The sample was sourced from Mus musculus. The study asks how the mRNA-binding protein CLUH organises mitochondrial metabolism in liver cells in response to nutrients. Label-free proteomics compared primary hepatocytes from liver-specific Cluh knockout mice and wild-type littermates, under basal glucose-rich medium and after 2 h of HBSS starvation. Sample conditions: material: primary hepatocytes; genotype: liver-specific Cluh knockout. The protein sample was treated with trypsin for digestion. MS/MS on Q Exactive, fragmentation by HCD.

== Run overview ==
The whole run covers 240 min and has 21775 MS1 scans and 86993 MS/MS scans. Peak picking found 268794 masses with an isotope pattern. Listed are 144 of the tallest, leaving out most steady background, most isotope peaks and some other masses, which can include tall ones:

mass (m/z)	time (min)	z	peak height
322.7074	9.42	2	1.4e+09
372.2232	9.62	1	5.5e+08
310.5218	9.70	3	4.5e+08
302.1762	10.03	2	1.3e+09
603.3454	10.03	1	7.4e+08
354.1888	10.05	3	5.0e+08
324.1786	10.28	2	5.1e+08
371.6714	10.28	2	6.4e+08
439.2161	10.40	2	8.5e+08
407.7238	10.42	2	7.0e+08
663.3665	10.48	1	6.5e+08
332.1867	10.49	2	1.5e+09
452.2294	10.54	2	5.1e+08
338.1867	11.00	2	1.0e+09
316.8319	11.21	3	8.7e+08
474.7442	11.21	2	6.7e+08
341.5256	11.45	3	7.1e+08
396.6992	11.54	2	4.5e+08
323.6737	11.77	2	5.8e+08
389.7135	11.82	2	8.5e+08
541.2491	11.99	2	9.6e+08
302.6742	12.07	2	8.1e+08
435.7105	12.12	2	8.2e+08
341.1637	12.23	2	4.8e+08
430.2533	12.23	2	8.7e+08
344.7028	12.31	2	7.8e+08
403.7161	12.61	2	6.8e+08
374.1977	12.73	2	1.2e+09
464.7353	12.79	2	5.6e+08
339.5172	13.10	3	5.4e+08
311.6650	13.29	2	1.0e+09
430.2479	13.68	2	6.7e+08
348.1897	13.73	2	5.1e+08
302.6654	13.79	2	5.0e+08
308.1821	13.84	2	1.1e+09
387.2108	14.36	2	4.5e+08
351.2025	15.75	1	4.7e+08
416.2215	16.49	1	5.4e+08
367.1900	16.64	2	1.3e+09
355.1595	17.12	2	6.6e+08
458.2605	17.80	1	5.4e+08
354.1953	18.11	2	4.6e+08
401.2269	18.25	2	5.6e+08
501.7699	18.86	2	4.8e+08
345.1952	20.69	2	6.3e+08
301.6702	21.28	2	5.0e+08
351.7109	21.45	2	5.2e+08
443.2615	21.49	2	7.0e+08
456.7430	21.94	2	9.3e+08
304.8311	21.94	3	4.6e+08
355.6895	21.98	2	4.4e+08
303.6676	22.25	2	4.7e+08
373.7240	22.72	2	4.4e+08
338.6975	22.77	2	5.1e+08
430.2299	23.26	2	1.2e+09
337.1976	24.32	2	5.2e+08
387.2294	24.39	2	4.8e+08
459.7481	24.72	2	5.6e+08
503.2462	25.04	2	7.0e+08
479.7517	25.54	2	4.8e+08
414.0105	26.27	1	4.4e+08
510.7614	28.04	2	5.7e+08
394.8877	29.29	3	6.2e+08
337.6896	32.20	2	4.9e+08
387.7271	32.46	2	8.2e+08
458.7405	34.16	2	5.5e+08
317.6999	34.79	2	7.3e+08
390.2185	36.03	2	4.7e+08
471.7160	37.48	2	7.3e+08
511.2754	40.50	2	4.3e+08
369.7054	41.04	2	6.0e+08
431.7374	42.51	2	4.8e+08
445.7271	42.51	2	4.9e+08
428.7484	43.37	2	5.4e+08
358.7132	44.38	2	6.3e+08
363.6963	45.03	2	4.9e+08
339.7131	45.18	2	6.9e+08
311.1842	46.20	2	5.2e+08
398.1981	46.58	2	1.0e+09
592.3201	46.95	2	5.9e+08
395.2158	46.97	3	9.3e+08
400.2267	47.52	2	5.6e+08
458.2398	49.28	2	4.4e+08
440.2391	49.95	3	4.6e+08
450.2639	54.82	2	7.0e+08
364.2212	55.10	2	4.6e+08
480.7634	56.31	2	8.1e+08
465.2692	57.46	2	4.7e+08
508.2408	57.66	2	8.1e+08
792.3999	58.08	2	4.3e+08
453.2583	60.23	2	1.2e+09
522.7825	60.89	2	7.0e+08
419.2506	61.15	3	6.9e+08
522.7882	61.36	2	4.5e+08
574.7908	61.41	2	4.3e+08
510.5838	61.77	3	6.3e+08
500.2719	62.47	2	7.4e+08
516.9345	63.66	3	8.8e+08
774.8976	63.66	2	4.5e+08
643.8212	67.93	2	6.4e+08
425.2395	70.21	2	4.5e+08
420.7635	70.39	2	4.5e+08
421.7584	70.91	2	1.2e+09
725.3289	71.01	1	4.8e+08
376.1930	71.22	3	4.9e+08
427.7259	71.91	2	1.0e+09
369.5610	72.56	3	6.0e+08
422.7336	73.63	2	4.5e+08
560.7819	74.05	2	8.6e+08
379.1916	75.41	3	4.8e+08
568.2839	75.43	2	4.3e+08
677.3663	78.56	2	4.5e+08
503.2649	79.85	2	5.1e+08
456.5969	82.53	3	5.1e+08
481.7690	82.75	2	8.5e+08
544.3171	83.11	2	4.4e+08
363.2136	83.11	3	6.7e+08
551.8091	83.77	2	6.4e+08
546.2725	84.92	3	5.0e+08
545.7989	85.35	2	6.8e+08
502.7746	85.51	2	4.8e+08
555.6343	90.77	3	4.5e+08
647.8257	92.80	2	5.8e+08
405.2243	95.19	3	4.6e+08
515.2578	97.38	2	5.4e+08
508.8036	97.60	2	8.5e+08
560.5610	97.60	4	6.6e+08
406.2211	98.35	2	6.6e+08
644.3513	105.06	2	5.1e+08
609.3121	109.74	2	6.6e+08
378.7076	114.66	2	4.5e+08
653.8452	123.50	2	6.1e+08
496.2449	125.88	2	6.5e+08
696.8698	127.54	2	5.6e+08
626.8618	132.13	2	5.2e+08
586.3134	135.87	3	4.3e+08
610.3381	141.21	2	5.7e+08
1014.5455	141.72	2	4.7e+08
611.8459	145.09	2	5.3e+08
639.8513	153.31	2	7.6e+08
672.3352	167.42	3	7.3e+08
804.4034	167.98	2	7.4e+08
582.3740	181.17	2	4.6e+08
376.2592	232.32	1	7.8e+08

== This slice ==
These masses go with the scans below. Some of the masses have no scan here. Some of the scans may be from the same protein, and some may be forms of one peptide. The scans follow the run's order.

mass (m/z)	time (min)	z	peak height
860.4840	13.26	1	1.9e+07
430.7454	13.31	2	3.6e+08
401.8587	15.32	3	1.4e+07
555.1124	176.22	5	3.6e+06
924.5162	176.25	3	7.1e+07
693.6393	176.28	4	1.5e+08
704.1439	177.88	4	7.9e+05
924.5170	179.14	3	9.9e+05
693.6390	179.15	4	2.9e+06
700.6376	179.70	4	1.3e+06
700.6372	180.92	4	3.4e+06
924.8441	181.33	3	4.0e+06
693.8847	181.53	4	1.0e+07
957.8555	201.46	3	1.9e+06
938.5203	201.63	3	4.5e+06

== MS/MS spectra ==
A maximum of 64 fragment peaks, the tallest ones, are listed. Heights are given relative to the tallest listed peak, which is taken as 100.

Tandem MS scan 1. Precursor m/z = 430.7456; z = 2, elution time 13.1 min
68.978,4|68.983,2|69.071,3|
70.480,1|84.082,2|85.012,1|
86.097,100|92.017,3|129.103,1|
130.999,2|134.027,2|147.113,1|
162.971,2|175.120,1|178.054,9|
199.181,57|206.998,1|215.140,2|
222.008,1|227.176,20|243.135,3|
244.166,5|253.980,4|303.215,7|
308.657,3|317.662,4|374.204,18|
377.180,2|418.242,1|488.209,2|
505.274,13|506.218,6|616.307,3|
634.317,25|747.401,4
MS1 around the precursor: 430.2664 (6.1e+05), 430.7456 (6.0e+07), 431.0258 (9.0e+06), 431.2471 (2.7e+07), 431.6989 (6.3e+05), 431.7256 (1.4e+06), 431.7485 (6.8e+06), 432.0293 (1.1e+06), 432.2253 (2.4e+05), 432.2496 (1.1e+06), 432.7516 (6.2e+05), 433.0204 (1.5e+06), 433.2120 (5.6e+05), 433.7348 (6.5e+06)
Candidate peptides:
1. ILESDRK - 99%
Fragment assignments:
immonium L/I	86.097
a(2)	199.181
y(5)	634.317
b(2)	227.176
y(6)++	374.204
y(4)	505.274
y(2)	303.215
y(6)	747.401
y(5)++	317.662
y(5)-H2O++	308.657
internal LE	243.135
y(5)-H2O	616.307
internal LE-CO	215.140
immonium K-NH3	84.082
internal ESDR	488.209
y(1)-H2O	129.103
y(3)	418.242
y(1)	147.113

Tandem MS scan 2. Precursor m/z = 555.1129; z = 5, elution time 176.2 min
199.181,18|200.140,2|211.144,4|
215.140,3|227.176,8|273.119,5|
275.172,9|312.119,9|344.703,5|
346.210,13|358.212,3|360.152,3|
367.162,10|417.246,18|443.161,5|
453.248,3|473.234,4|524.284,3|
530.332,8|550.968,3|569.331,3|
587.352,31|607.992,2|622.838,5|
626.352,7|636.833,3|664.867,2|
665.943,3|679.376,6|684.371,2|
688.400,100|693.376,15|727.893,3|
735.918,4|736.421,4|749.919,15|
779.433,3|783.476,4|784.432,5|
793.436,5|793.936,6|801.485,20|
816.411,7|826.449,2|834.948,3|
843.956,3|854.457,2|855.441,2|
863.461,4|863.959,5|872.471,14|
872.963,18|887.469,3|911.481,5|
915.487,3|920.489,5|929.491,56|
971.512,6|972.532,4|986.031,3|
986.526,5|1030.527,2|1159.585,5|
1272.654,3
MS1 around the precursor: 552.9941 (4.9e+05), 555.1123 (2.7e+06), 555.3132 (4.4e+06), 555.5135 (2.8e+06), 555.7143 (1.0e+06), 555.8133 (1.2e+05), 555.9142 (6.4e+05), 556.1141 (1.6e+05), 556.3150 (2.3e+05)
Candidate peptides:
1. ILESDRKEPLFGISTGNIITGLAAGAK - 99%
Fragment assignments:
y(8)	688.400
b(17)++	929.491
y(7)	587.352
y(9)	801.485
y(5)	417.246
a(2)	199.181
b(13)++	749.919
b(12)++	693.376
b(16)++	872.471
y(4)	346.210
y(3)	275.172
y(6)	530.332
b(2)	227.176
b(14)++ isotope	793.936
b(8)	971.512
b(17)-H2O++	920.489
b(18)++ isotope	986.526
b(14)++	793.436
internal TGN	273.119
y(8)++	344.703
b(14)-H2O++	784.432
b(16)-NH3++	863.959
internal PL	211.144
y(9)-H2O	783.476
b(16)-H2O++	863.461
b(15)-H2O++	834.948
b(15)++	843.956
internal STGN	360.152
internal PLF	358.212
internal IT	215.140
b(18)++	986.031
b(12)-H2O++	684.371
y(2)-H2O	200.140
b(11)++	664.867

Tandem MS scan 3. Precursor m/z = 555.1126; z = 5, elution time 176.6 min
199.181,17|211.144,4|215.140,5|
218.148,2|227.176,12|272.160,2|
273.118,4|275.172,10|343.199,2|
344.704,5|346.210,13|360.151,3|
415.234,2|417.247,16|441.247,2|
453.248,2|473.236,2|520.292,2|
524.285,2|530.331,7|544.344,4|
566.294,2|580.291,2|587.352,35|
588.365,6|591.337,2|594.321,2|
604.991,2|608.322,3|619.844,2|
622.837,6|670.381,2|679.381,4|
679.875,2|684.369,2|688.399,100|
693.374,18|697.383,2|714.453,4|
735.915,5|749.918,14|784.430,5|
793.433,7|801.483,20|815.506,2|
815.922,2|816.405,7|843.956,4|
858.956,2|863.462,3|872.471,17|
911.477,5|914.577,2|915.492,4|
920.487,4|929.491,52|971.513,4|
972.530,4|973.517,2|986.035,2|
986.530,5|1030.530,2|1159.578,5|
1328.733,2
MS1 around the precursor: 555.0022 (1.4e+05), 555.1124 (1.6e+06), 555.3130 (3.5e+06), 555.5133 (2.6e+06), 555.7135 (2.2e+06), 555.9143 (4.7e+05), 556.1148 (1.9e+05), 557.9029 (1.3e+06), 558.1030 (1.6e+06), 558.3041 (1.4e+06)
Same precursor as scan 2 and at about the same time. Shared peaks include scan 2's y(3), y(4), y(5), y(6), y(7), y(8), y(8)++ and y(9).
Candidate peptides:
1. ILESDRKEPLFGISTGNIITGLAAGAK - 99%
Fragment assignments:
y(8)	688.399
b(17)++	929.491
y(7)	587.352
y(9)	801.483
b(12)++	693.374
b(16)++	872.471
a(2)	199.181
y(5)	417.247
b(13)++	749.918
y(4)	346.210
b(2)	227.176
y(3)	275.172
b(14)++	793.433
y(6)	530.331
b(14)-H2O++	784.430
y(8)++	344.704
internal IT	215.140
b(17)-H2O++	920.487
b(15)++	843.956
b(8)	971.513
internal TGN	273.118
internal PL	211.144
internal STGN	360.151
b(16)-H2O++	863.462
b(12)-H2O++	684.369
b(18)++	986.035
internal PLFG	415.234
b(10)++	591.337
internal TGLA	343.199
b(11)	1328.733
internal ITG	272.160
y(2)	218.148
y(10)	914.577

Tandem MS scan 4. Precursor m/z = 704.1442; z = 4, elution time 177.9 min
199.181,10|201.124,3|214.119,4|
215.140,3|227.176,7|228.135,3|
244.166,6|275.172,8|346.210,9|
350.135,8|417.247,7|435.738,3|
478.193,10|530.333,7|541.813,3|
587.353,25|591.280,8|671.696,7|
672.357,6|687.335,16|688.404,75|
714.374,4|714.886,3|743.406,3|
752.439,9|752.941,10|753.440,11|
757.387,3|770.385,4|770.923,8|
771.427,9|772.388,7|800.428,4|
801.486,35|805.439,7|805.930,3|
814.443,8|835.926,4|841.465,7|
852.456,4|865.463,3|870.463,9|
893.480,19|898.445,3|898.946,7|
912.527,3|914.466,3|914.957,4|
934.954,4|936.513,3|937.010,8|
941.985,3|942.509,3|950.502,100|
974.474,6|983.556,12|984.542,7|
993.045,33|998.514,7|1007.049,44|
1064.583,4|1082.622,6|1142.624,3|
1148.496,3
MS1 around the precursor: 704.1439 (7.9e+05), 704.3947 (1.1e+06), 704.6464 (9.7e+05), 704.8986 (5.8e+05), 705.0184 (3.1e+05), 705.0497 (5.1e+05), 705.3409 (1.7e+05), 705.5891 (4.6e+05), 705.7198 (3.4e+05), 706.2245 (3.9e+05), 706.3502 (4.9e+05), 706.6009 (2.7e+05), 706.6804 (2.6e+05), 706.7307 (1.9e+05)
Candidate peptides:
1. ILESDRK(ac)EPLFGISTGNIITGLAAGAK - 25%
Fragment assignments:
b(17)++	950.502
y(8)	688.404
b(18)++	1007.049
y(9)	801.486
y(7)	587.353
b(16)++	893.480
a(2)	199.181
b(13)++ isotope	771.427
y(4)	346.210
b(14)++	814.443
y(3)	275.172
b(13)++	770.923
b(18)+++	671.696
b(14)-H2O++	805.439
y(5)	417.247
b(18)-NH3++	998.514
y(6)	530.333
b(2)	227.176
b(6)	714.374
y(2)-NH3	201.124
internal IT	215.140
b(14)-NH3++	805.930
internal NI	228.135
b(21)++	1142.624
b(17)-NH3++	941.985

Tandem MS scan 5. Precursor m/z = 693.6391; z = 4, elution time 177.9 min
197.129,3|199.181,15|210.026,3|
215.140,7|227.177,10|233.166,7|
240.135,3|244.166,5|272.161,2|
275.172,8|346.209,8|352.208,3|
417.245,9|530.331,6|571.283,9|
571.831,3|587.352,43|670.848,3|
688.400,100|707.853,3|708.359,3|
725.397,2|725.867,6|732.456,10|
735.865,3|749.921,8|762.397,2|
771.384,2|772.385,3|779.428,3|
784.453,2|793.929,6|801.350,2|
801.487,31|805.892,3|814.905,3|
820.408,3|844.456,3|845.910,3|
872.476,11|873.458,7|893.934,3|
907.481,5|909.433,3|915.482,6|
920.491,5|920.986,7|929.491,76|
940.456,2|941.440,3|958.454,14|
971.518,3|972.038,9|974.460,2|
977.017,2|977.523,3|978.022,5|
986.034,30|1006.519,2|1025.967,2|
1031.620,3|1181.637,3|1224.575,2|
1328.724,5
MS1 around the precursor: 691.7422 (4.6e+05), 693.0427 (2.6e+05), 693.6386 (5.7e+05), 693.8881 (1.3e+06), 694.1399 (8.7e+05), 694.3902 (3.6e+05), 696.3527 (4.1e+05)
Same neutral mass as scan 3, in a different charge state. Recurring here: scan 3's b(18)++, y(3), y(4), y(5), y(6), y(7), y(8) and y(9).
Candidate peptides:
1. ILESDRKEPLFGISTGNIITGLAAGAK - 99%
Fragment assignments:
y(8)	688.400
b(17)++	929.491
y(7)	587.352
y(9)	801.487
b(18)++	986.034
a(2)	199.181
b(16)++	872.476
b(2)	227.177
y(5)	417.245
b(13)++	749.921
y(4)	346.209
y(3)	275.172
b(17)-NH3++	920.986
internal IT	215.140
y(6)	530.331
b(11)	1328.724
b(18)-NH3++ isotope	978.022
b(17)-H2O++	920.491
internal IT-H2O	197.129
b(8)	971.518
b(18)-NH3++	977.523
y(9)-NH3	784.453
internal ITG	272.161

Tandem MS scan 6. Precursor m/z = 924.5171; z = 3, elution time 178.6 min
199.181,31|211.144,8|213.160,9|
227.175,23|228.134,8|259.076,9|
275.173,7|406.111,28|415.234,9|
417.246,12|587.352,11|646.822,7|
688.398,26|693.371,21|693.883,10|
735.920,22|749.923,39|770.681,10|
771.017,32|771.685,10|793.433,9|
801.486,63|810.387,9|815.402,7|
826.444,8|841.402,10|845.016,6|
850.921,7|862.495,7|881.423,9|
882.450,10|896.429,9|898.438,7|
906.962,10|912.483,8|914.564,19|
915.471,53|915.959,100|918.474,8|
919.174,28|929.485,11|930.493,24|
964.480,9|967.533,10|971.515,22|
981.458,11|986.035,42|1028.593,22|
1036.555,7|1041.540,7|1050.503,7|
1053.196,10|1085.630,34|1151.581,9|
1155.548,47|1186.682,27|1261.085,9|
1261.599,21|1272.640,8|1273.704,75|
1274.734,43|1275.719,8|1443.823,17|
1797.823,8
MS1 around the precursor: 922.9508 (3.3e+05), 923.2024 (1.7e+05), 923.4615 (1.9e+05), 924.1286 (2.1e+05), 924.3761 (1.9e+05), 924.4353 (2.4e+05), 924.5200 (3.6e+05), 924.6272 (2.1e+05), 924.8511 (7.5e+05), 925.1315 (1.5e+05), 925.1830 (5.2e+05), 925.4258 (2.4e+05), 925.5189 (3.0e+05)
The same neutral mass as scan 2, at another charge, but 2 min later. Recurring here: that scan's b(14)++, b(17)++, b(18)++, y(3), y(5), y(7), y(8) and y(9).
Candidate peptides:
1. ILESDRKEPLFGISTGNIITGLAAGAK - 99%
Fragment assignments:
y(14)	1273.704
y(9)	801.486
b(18)++	986.035
b(13)++	749.923
y(12)	1085.630
a(2)	199.181
y(13)	1186.682
y(8)	688.398
b(2)	227.175
b(8)	971.515
y(11)	1028.593
b(12)++	693.371
y(10)	914.564
y(16)	1443.823
y(5)	417.246
b(17)++	929.485
y(7)	587.352
b(14)++	793.433
internal PLFG	415.234
internal PL	211.144
internal NI	228.134
y(3)	275.173

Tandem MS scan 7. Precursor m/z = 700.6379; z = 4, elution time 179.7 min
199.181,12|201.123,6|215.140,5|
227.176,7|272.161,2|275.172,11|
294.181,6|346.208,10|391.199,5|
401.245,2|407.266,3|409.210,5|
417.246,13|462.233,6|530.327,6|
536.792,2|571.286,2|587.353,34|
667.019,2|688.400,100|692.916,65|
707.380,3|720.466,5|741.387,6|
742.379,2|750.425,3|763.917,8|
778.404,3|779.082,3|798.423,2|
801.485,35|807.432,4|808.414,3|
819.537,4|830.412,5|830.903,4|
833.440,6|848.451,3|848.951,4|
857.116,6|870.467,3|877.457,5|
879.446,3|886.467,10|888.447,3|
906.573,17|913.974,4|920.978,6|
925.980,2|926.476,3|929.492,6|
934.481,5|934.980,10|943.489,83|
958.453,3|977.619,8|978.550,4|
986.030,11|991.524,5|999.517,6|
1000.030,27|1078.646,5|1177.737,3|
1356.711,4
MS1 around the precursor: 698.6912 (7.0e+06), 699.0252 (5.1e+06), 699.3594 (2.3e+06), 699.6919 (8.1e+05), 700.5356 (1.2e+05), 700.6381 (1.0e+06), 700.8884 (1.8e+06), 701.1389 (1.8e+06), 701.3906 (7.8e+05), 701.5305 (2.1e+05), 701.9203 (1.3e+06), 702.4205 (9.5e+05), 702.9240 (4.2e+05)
Compared with scan 6, this peptide measures about 27.99 Da heavier. Recurring here: scan 6's b(2), y(3), y(5), y(7), y(8) and y(9). Moved by the same mass, divided by the ion's charge: scan 6's b(8) to 999.517, b(12)++ to 707.380, b(13)++ to 763.917, b(14)++ to 807.432, b(17)++ to 943.489.
Candidate peptides:
1. ILES(fo)DRKEPLFGISTGNIITGLAAGAK - 65%
2. (fo)-ILESDRKEPLFGISTGNIITGLAAGAK - 15%
Fragment assignments, assuming the first:
y(8)	688.400
b(17)++	943.489
y(9)	801.485
y(7)	587.353
b(18)++	1000.030
y(5)	417.246
a(2)	199.181
y(3)	275.172
y(4)	346.208
b(17)-NH3++	934.980
b(16)++	886.467
b(13)++	763.917
b(2)	227.176
b(8)	999.517
y(2)-NH3	201.123
y(6)	530.327
y(7)++	294.181
b(16)-H2O++	877.457
internal IT	215.140
b(17)-H2O++	934.481
b(18)-NH3++	991.524
b(14)++	807.432
b(11)	1356.711
b(15)-H2O++	848.951
b(12)++	707.380
b(7)	870.467
internal ITG	272.161
b(6)	742.379
y(9)++	401.245
b(18)+++	667.019
b(14)-H2O++	798.423

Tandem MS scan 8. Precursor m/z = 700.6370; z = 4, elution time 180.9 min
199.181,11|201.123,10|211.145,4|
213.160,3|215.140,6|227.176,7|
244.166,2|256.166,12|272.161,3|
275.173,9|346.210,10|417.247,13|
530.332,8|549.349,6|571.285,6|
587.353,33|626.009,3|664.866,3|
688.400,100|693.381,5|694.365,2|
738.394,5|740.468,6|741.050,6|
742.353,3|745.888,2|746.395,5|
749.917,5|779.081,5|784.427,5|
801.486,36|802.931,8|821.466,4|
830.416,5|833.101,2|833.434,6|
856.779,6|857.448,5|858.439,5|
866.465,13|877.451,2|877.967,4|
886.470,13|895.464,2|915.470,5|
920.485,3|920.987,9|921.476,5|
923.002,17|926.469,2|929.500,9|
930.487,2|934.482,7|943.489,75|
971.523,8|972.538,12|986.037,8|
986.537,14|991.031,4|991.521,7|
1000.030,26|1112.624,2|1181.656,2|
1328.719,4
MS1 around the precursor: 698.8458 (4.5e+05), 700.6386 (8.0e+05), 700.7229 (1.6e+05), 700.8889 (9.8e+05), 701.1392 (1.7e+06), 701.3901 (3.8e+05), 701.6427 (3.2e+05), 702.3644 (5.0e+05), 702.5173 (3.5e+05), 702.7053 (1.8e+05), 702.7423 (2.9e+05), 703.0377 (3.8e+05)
Compared with scan 6, the neutral mass is about 27.99 Da heavier. Recurring here: that scan's b(8), b(12)++, b(13)++, y(3), y(5), y(7), y(8) and y(9). Shifted by that mass, divided by the ion's charge: scan 6's b(17)++ to 943.489, b(18)++ to 1000.030.
Candidate peptides:
1. ILESDRKEPLFGIS(fo)TGNIITGLAAGAK - 60%
2. ILESDRKEPLFGIST(fo)GNIITGLAAGAK - 30%
Fragment assignments, assuming the first:
y(8)	688.400
b(17)++	943.489
y(9)	801.486
y(7)	587.353
b(18)++	1000.030
y(5)	417.247
b(16)++	886.470
internal LAA	256.166
a(2)	199.181
y(4)	346.210
y(2)-NH3	201.123
y(3)	275.173
b(8)	971.523
y(6)	530.332
b(18)-NH3++	991.521
b(17)-H2O++	934.482
b(2)	227.176
internal IT	215.140
b(13)++	749.917
b(20)+++	738.394
b(12)++	693.381
internal PL	211.145
b(11)	1328.719
b(18)-H2O++	991.031
internal ITG	272.161
b(11)++	664.866
y(22)-H2O++	1112.624
b(10)	1181.656

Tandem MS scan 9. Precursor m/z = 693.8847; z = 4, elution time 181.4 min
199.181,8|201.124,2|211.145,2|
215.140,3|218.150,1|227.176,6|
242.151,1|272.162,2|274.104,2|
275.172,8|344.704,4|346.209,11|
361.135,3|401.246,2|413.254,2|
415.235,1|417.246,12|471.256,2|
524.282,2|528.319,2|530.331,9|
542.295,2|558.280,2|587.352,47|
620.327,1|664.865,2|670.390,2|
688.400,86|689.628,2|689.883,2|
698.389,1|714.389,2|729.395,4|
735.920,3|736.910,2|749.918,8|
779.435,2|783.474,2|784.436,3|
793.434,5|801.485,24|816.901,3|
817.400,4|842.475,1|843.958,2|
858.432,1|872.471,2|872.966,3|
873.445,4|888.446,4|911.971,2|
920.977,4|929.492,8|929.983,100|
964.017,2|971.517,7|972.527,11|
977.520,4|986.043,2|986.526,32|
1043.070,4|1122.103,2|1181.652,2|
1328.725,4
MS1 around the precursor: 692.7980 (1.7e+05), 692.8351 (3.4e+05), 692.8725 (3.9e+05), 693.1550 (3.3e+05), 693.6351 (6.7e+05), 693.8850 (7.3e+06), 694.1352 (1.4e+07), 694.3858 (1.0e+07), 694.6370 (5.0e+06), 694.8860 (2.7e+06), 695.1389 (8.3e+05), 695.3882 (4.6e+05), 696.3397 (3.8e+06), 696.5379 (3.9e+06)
Compared with scan 6, this peptide measures about 0.98 Da heavier. The peaks in common include scan 6's b(8), b(13)++, b(14)++, y(3), y(5), y(7), y(8) and y(9). Shifted by that mass, divided by the ion's charge: scan 6's b(17)++ to 929.983, b(18)++ to 986.526.
Candidate peptides:
1. ILESDRKEPLFGISTGN(deam)IITGLAAGAK - 95%
Fragment assignments:
b(17)++	929.983
y(8)	688.400
y(7)	587.352
b(18)++	986.526
y(9)	801.485
y(5)	417.246
y(4)	346.209
y(6)	530.331
y(3)	275.172
a(2)	199.181
b(13)++	749.918
b(8)	971.517
b(2)	227.176
b(14)++	793.434
b(17)-H2O++	920.977
b(19)++	1043.070
y(8)++	344.704
b(18)-H2O++	977.520
b(20)+++	729.395
b(11)	1328.725
b(16)++ isotope	872.966
internal IT	215.140
internal STGN(deam)	361.135
b(14)-H2O++	784.436
b(16)++	872.471
b(10)	1181.652
y(9)-H2O	783.474
y(9)++	401.246
internal TGN(deam)	274.104
internal PLFGI	528.319
b(21)++	1122.103
prec-NH3++++	689.628
internal ITG	272.162
prec-NH3++++ isotope	689.883
y(8)-H2O	670.390
b(15)++	843.958
internal PL	211.145
b(11)++	664.865
b(5)	558.280
y(2)-NH3	201.124
b(7)	842.475
y(2)	218.150
internal PLFG	415.235
b(17)+++	620.327
internal GLA	242.151

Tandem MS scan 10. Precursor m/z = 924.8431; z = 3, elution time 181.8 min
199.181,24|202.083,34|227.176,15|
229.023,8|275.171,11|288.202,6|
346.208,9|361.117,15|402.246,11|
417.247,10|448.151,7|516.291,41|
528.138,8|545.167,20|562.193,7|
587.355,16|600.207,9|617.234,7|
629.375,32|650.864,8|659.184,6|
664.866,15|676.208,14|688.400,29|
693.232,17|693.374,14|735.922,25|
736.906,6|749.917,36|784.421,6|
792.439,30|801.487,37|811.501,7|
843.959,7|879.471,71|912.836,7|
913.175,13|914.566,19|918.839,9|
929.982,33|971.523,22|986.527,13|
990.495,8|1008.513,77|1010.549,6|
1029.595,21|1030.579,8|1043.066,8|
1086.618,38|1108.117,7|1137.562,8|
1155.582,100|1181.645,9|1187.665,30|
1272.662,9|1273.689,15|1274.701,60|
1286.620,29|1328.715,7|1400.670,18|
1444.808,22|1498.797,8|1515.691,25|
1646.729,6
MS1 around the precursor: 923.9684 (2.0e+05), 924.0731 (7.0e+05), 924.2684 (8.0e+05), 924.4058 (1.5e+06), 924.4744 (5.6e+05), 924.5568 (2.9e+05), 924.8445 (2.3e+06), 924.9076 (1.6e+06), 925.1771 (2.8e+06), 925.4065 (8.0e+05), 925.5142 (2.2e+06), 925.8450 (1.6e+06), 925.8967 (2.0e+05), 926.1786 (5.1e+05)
The same neutral mass as scan 9, in a different charge state and at about the same time. The peaks in common include scan 9's b(18)++, b(19)++, y(3), y(4), y(5), y(7), y(8) and y(9).
Candidate peptides:
1. ILESDRKEPLFGISTGN(deam)IITGLAAGAK - 99%
Fragment assignments:
y(14)	1274.701
y(12)	1086.618
y(9)	801.487
b(13)++	749.917
b(17)++	929.982
y(13)	1187.665
y(8)	688.400
a(2)	199.181
y(16)	1444.808
b(8)	971.523
y(11)	1029.595
y(10)	914.566
y(7)	587.355
y(25)++	1273.689
b(11)++	664.866
b(2)	227.176
b(12)++	693.374
b(18)++	986.527
y(3)	275.171
y(5)	417.247
y(4)	346.208
b(10)	1181.645
prec-H2O+++	918.839
b(19)++	1043.066
b(15)++	843.959
b(11)	1328.715
y(22)++	1108.117
b(14)-H2O++	784.421

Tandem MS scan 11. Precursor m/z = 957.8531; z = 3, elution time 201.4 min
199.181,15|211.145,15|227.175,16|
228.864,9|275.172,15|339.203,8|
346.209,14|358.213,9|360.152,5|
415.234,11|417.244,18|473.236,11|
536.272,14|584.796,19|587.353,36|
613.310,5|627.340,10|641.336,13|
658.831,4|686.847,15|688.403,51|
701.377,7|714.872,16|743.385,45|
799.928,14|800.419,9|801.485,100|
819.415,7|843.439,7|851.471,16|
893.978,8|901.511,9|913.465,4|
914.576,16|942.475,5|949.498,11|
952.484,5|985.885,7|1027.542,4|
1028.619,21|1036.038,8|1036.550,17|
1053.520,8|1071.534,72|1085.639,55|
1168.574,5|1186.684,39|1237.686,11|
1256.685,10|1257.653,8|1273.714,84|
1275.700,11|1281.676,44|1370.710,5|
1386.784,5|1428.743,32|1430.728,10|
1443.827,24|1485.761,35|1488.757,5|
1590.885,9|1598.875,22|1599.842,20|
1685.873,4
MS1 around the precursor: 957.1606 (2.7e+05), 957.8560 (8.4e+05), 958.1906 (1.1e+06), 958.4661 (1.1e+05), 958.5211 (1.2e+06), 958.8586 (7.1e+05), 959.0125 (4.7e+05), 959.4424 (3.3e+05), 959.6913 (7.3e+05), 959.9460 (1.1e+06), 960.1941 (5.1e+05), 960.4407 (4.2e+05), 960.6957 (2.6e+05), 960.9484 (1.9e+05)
Compared with scan 6, the neutral mass is about 100.01 Da heavier. Recurring here: that scan's y(7), y(8), y(9), y(10), y(12), y(13), y(14) and y(16). Moved by the same mass, divided by the ion's charge: scan 6's b(8) to 1071.534, b(12)++ to 743.385, b(13)++ to 799.928, b(14)++ to 843.439, b(18)++ to 1036.038.
Candidate peptides:
1. ILESDRK(succ)EPLFGISTGNIITGLAAGAK - 85%
Fragment assignments:
y(9)	801.485
y(14)	1273.714
b(8)	1071.534
y(12)	1085.639
y(8)	688.403
b(12)++	743.385
b(10)	1281.676
y(13)	1186.684
y(7)	587.353
b(12)	1485.761
b(11)	1428.743
y(16)	1443.827
y(11)	1028.619
b(9)++	584.796
y(5)	417.244
y(10)	914.576
b(11)++	714.872
b(2)	227.175
y(3)	275.172
internal PL	211.145
a(2)	199.181
y(4)	346.209
b(8)++	536.272
b(13)++	799.928
b(10)++	641.336
internal PLFG	415.234
y(14)-NH3	1256.685
y(17)	1590.885
internal PLF	358.213
b(18)++	1036.038
b(15)++	893.978
b(8)-H2O	1053.520
b(14)++	843.439
internal STGN	360.152
y(15)	1386.784
b(7)	942.475
b(9)	1168.574
b(18)-NH3++	1027.542
b(16)-H2O++	913.465
b(14)	1685.873

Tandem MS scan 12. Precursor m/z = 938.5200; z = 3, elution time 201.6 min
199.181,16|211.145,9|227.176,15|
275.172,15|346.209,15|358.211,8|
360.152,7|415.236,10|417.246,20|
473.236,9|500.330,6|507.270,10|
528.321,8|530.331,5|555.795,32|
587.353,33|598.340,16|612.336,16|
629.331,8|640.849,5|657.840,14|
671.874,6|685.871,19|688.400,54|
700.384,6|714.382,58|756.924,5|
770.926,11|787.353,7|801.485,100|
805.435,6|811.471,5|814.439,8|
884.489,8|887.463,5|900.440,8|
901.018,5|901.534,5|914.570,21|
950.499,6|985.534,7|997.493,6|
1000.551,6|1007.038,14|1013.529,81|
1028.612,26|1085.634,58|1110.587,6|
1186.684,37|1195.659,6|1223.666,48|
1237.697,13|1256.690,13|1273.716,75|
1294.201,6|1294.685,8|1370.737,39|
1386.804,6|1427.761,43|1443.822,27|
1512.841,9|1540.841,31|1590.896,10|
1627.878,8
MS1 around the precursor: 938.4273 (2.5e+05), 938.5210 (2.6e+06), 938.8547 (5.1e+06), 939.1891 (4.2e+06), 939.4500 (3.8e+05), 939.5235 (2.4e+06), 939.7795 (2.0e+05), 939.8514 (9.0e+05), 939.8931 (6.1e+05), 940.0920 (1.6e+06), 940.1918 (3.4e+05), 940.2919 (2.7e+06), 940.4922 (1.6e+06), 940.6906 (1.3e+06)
Compared with scan 6, this peptide measures about 42.01 Da heavier. Shared peaks include that scan's y(8), y(9), y(10), y(11), y(12), y(13), y(14) and y(16). Moved by the same mass, divided by the ion's charge: scan 6's b(8) to 1013.529, b(13)++ to 770.926, b(14)++ to 814.439, b(17)++ to 950.499, b(18)++ to 1007.038.
Candidate peptides:
1. ILESDRK(ac)EPLFGISTGNIITGLAAGAK - 80%
Fragment assignments:
y(9)	801.485
b(8)	1013.529
y(14)	1273.716
y(12)	1085.634
b(6)	714.382
y(8)	688.400
b(10)	1223.666
b(12)	1427.761
b(11)	1370.737
y(13)	1186.684
y(7)	587.353
b(9)++	555.795
b(13)	1540.841
y(16)	1443.822
y(11)	1028.612
y(10)	914.570
y(5)	417.246
b(11)++	685.871
b(10)++	612.336
a(2)	199.181
b(2)	227.176
y(4)	346.209
y(3)	275.172
b(18)++	1007.038
y(14)-NH3	1256.690
b(13)++	770.926
y(17)	1590.896
b(8)++	507.270
internal PLFG	415.236
internal PL	211.145
a(13)	1512.841
b(7)	884.489
b(14)	1627.878
internal PLF	358.211
internal PLFGI	528.321
b(14)++	814.439
a(8)	985.534
internal STGN	360.152
b(17)++	950.499
b(9)	1110.587
y(25)++	1294.201
y(15)	1386.804
b(14)-H2O++	805.435
y(6)	530.331
y(19)++	901.018

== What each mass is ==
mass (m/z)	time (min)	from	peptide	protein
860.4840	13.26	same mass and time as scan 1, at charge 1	ILESDRK	Cps1
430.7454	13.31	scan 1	ILESDRK	Cps1
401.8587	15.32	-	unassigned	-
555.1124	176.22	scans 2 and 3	ILESDRKEPLFGISTGNIITGLAAGAK	Cps1
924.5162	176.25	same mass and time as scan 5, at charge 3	ILESDRKEPLFGISTGNIITGLAAGAK	Cps1
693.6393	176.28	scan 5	ILESDRKEPLFGISTGNIITGLAAGAK	Cps1
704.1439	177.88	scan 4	ILESDRK(ac)EPLFGISTGNIITGLAAGAK (only a guess)	Cps1, if the peptide is right
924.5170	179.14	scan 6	ILESDRKEPLFGISTGNIITGLAAGAK	Cps1
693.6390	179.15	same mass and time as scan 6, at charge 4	ILESDRKEPLFGISTGNIITGLAAGAK	Cps1
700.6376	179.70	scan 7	ILES(fo)DRKEPLFGISTGNIITGLAAGAK (site uncertain)	Cps1
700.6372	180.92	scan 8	ILESDRKEPLFGIS(fo)TGNIITGLAAGAK (site uncertain)	Cps1
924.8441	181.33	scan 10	ILESDRKEPLFGISTGN(deam)IITGLAAGAK	Cps1
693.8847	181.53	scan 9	ILESDRKEPLFGISTGN(deam)IITGLAAGAK	Cps1
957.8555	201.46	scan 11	ILESDRK(succ)EPLFGISTGNIITGLAAGAK	Cps1
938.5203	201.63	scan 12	ILESDRK(ac)EPLFGISTGNIITGLAAGAK (uncertain)	Cps1, if the peptide is right

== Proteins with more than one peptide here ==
- Scans 1, 2, 3, 5, 6, 7, 8, 9, 10 and 11: 2 peptides of Carbamoyl-phosphate synthase [ammonia], mitochondrial (Cps1, Q8C196). These scans cover residues 281-307 of its 1500 residues. Scans 4 and 12 may belong here too.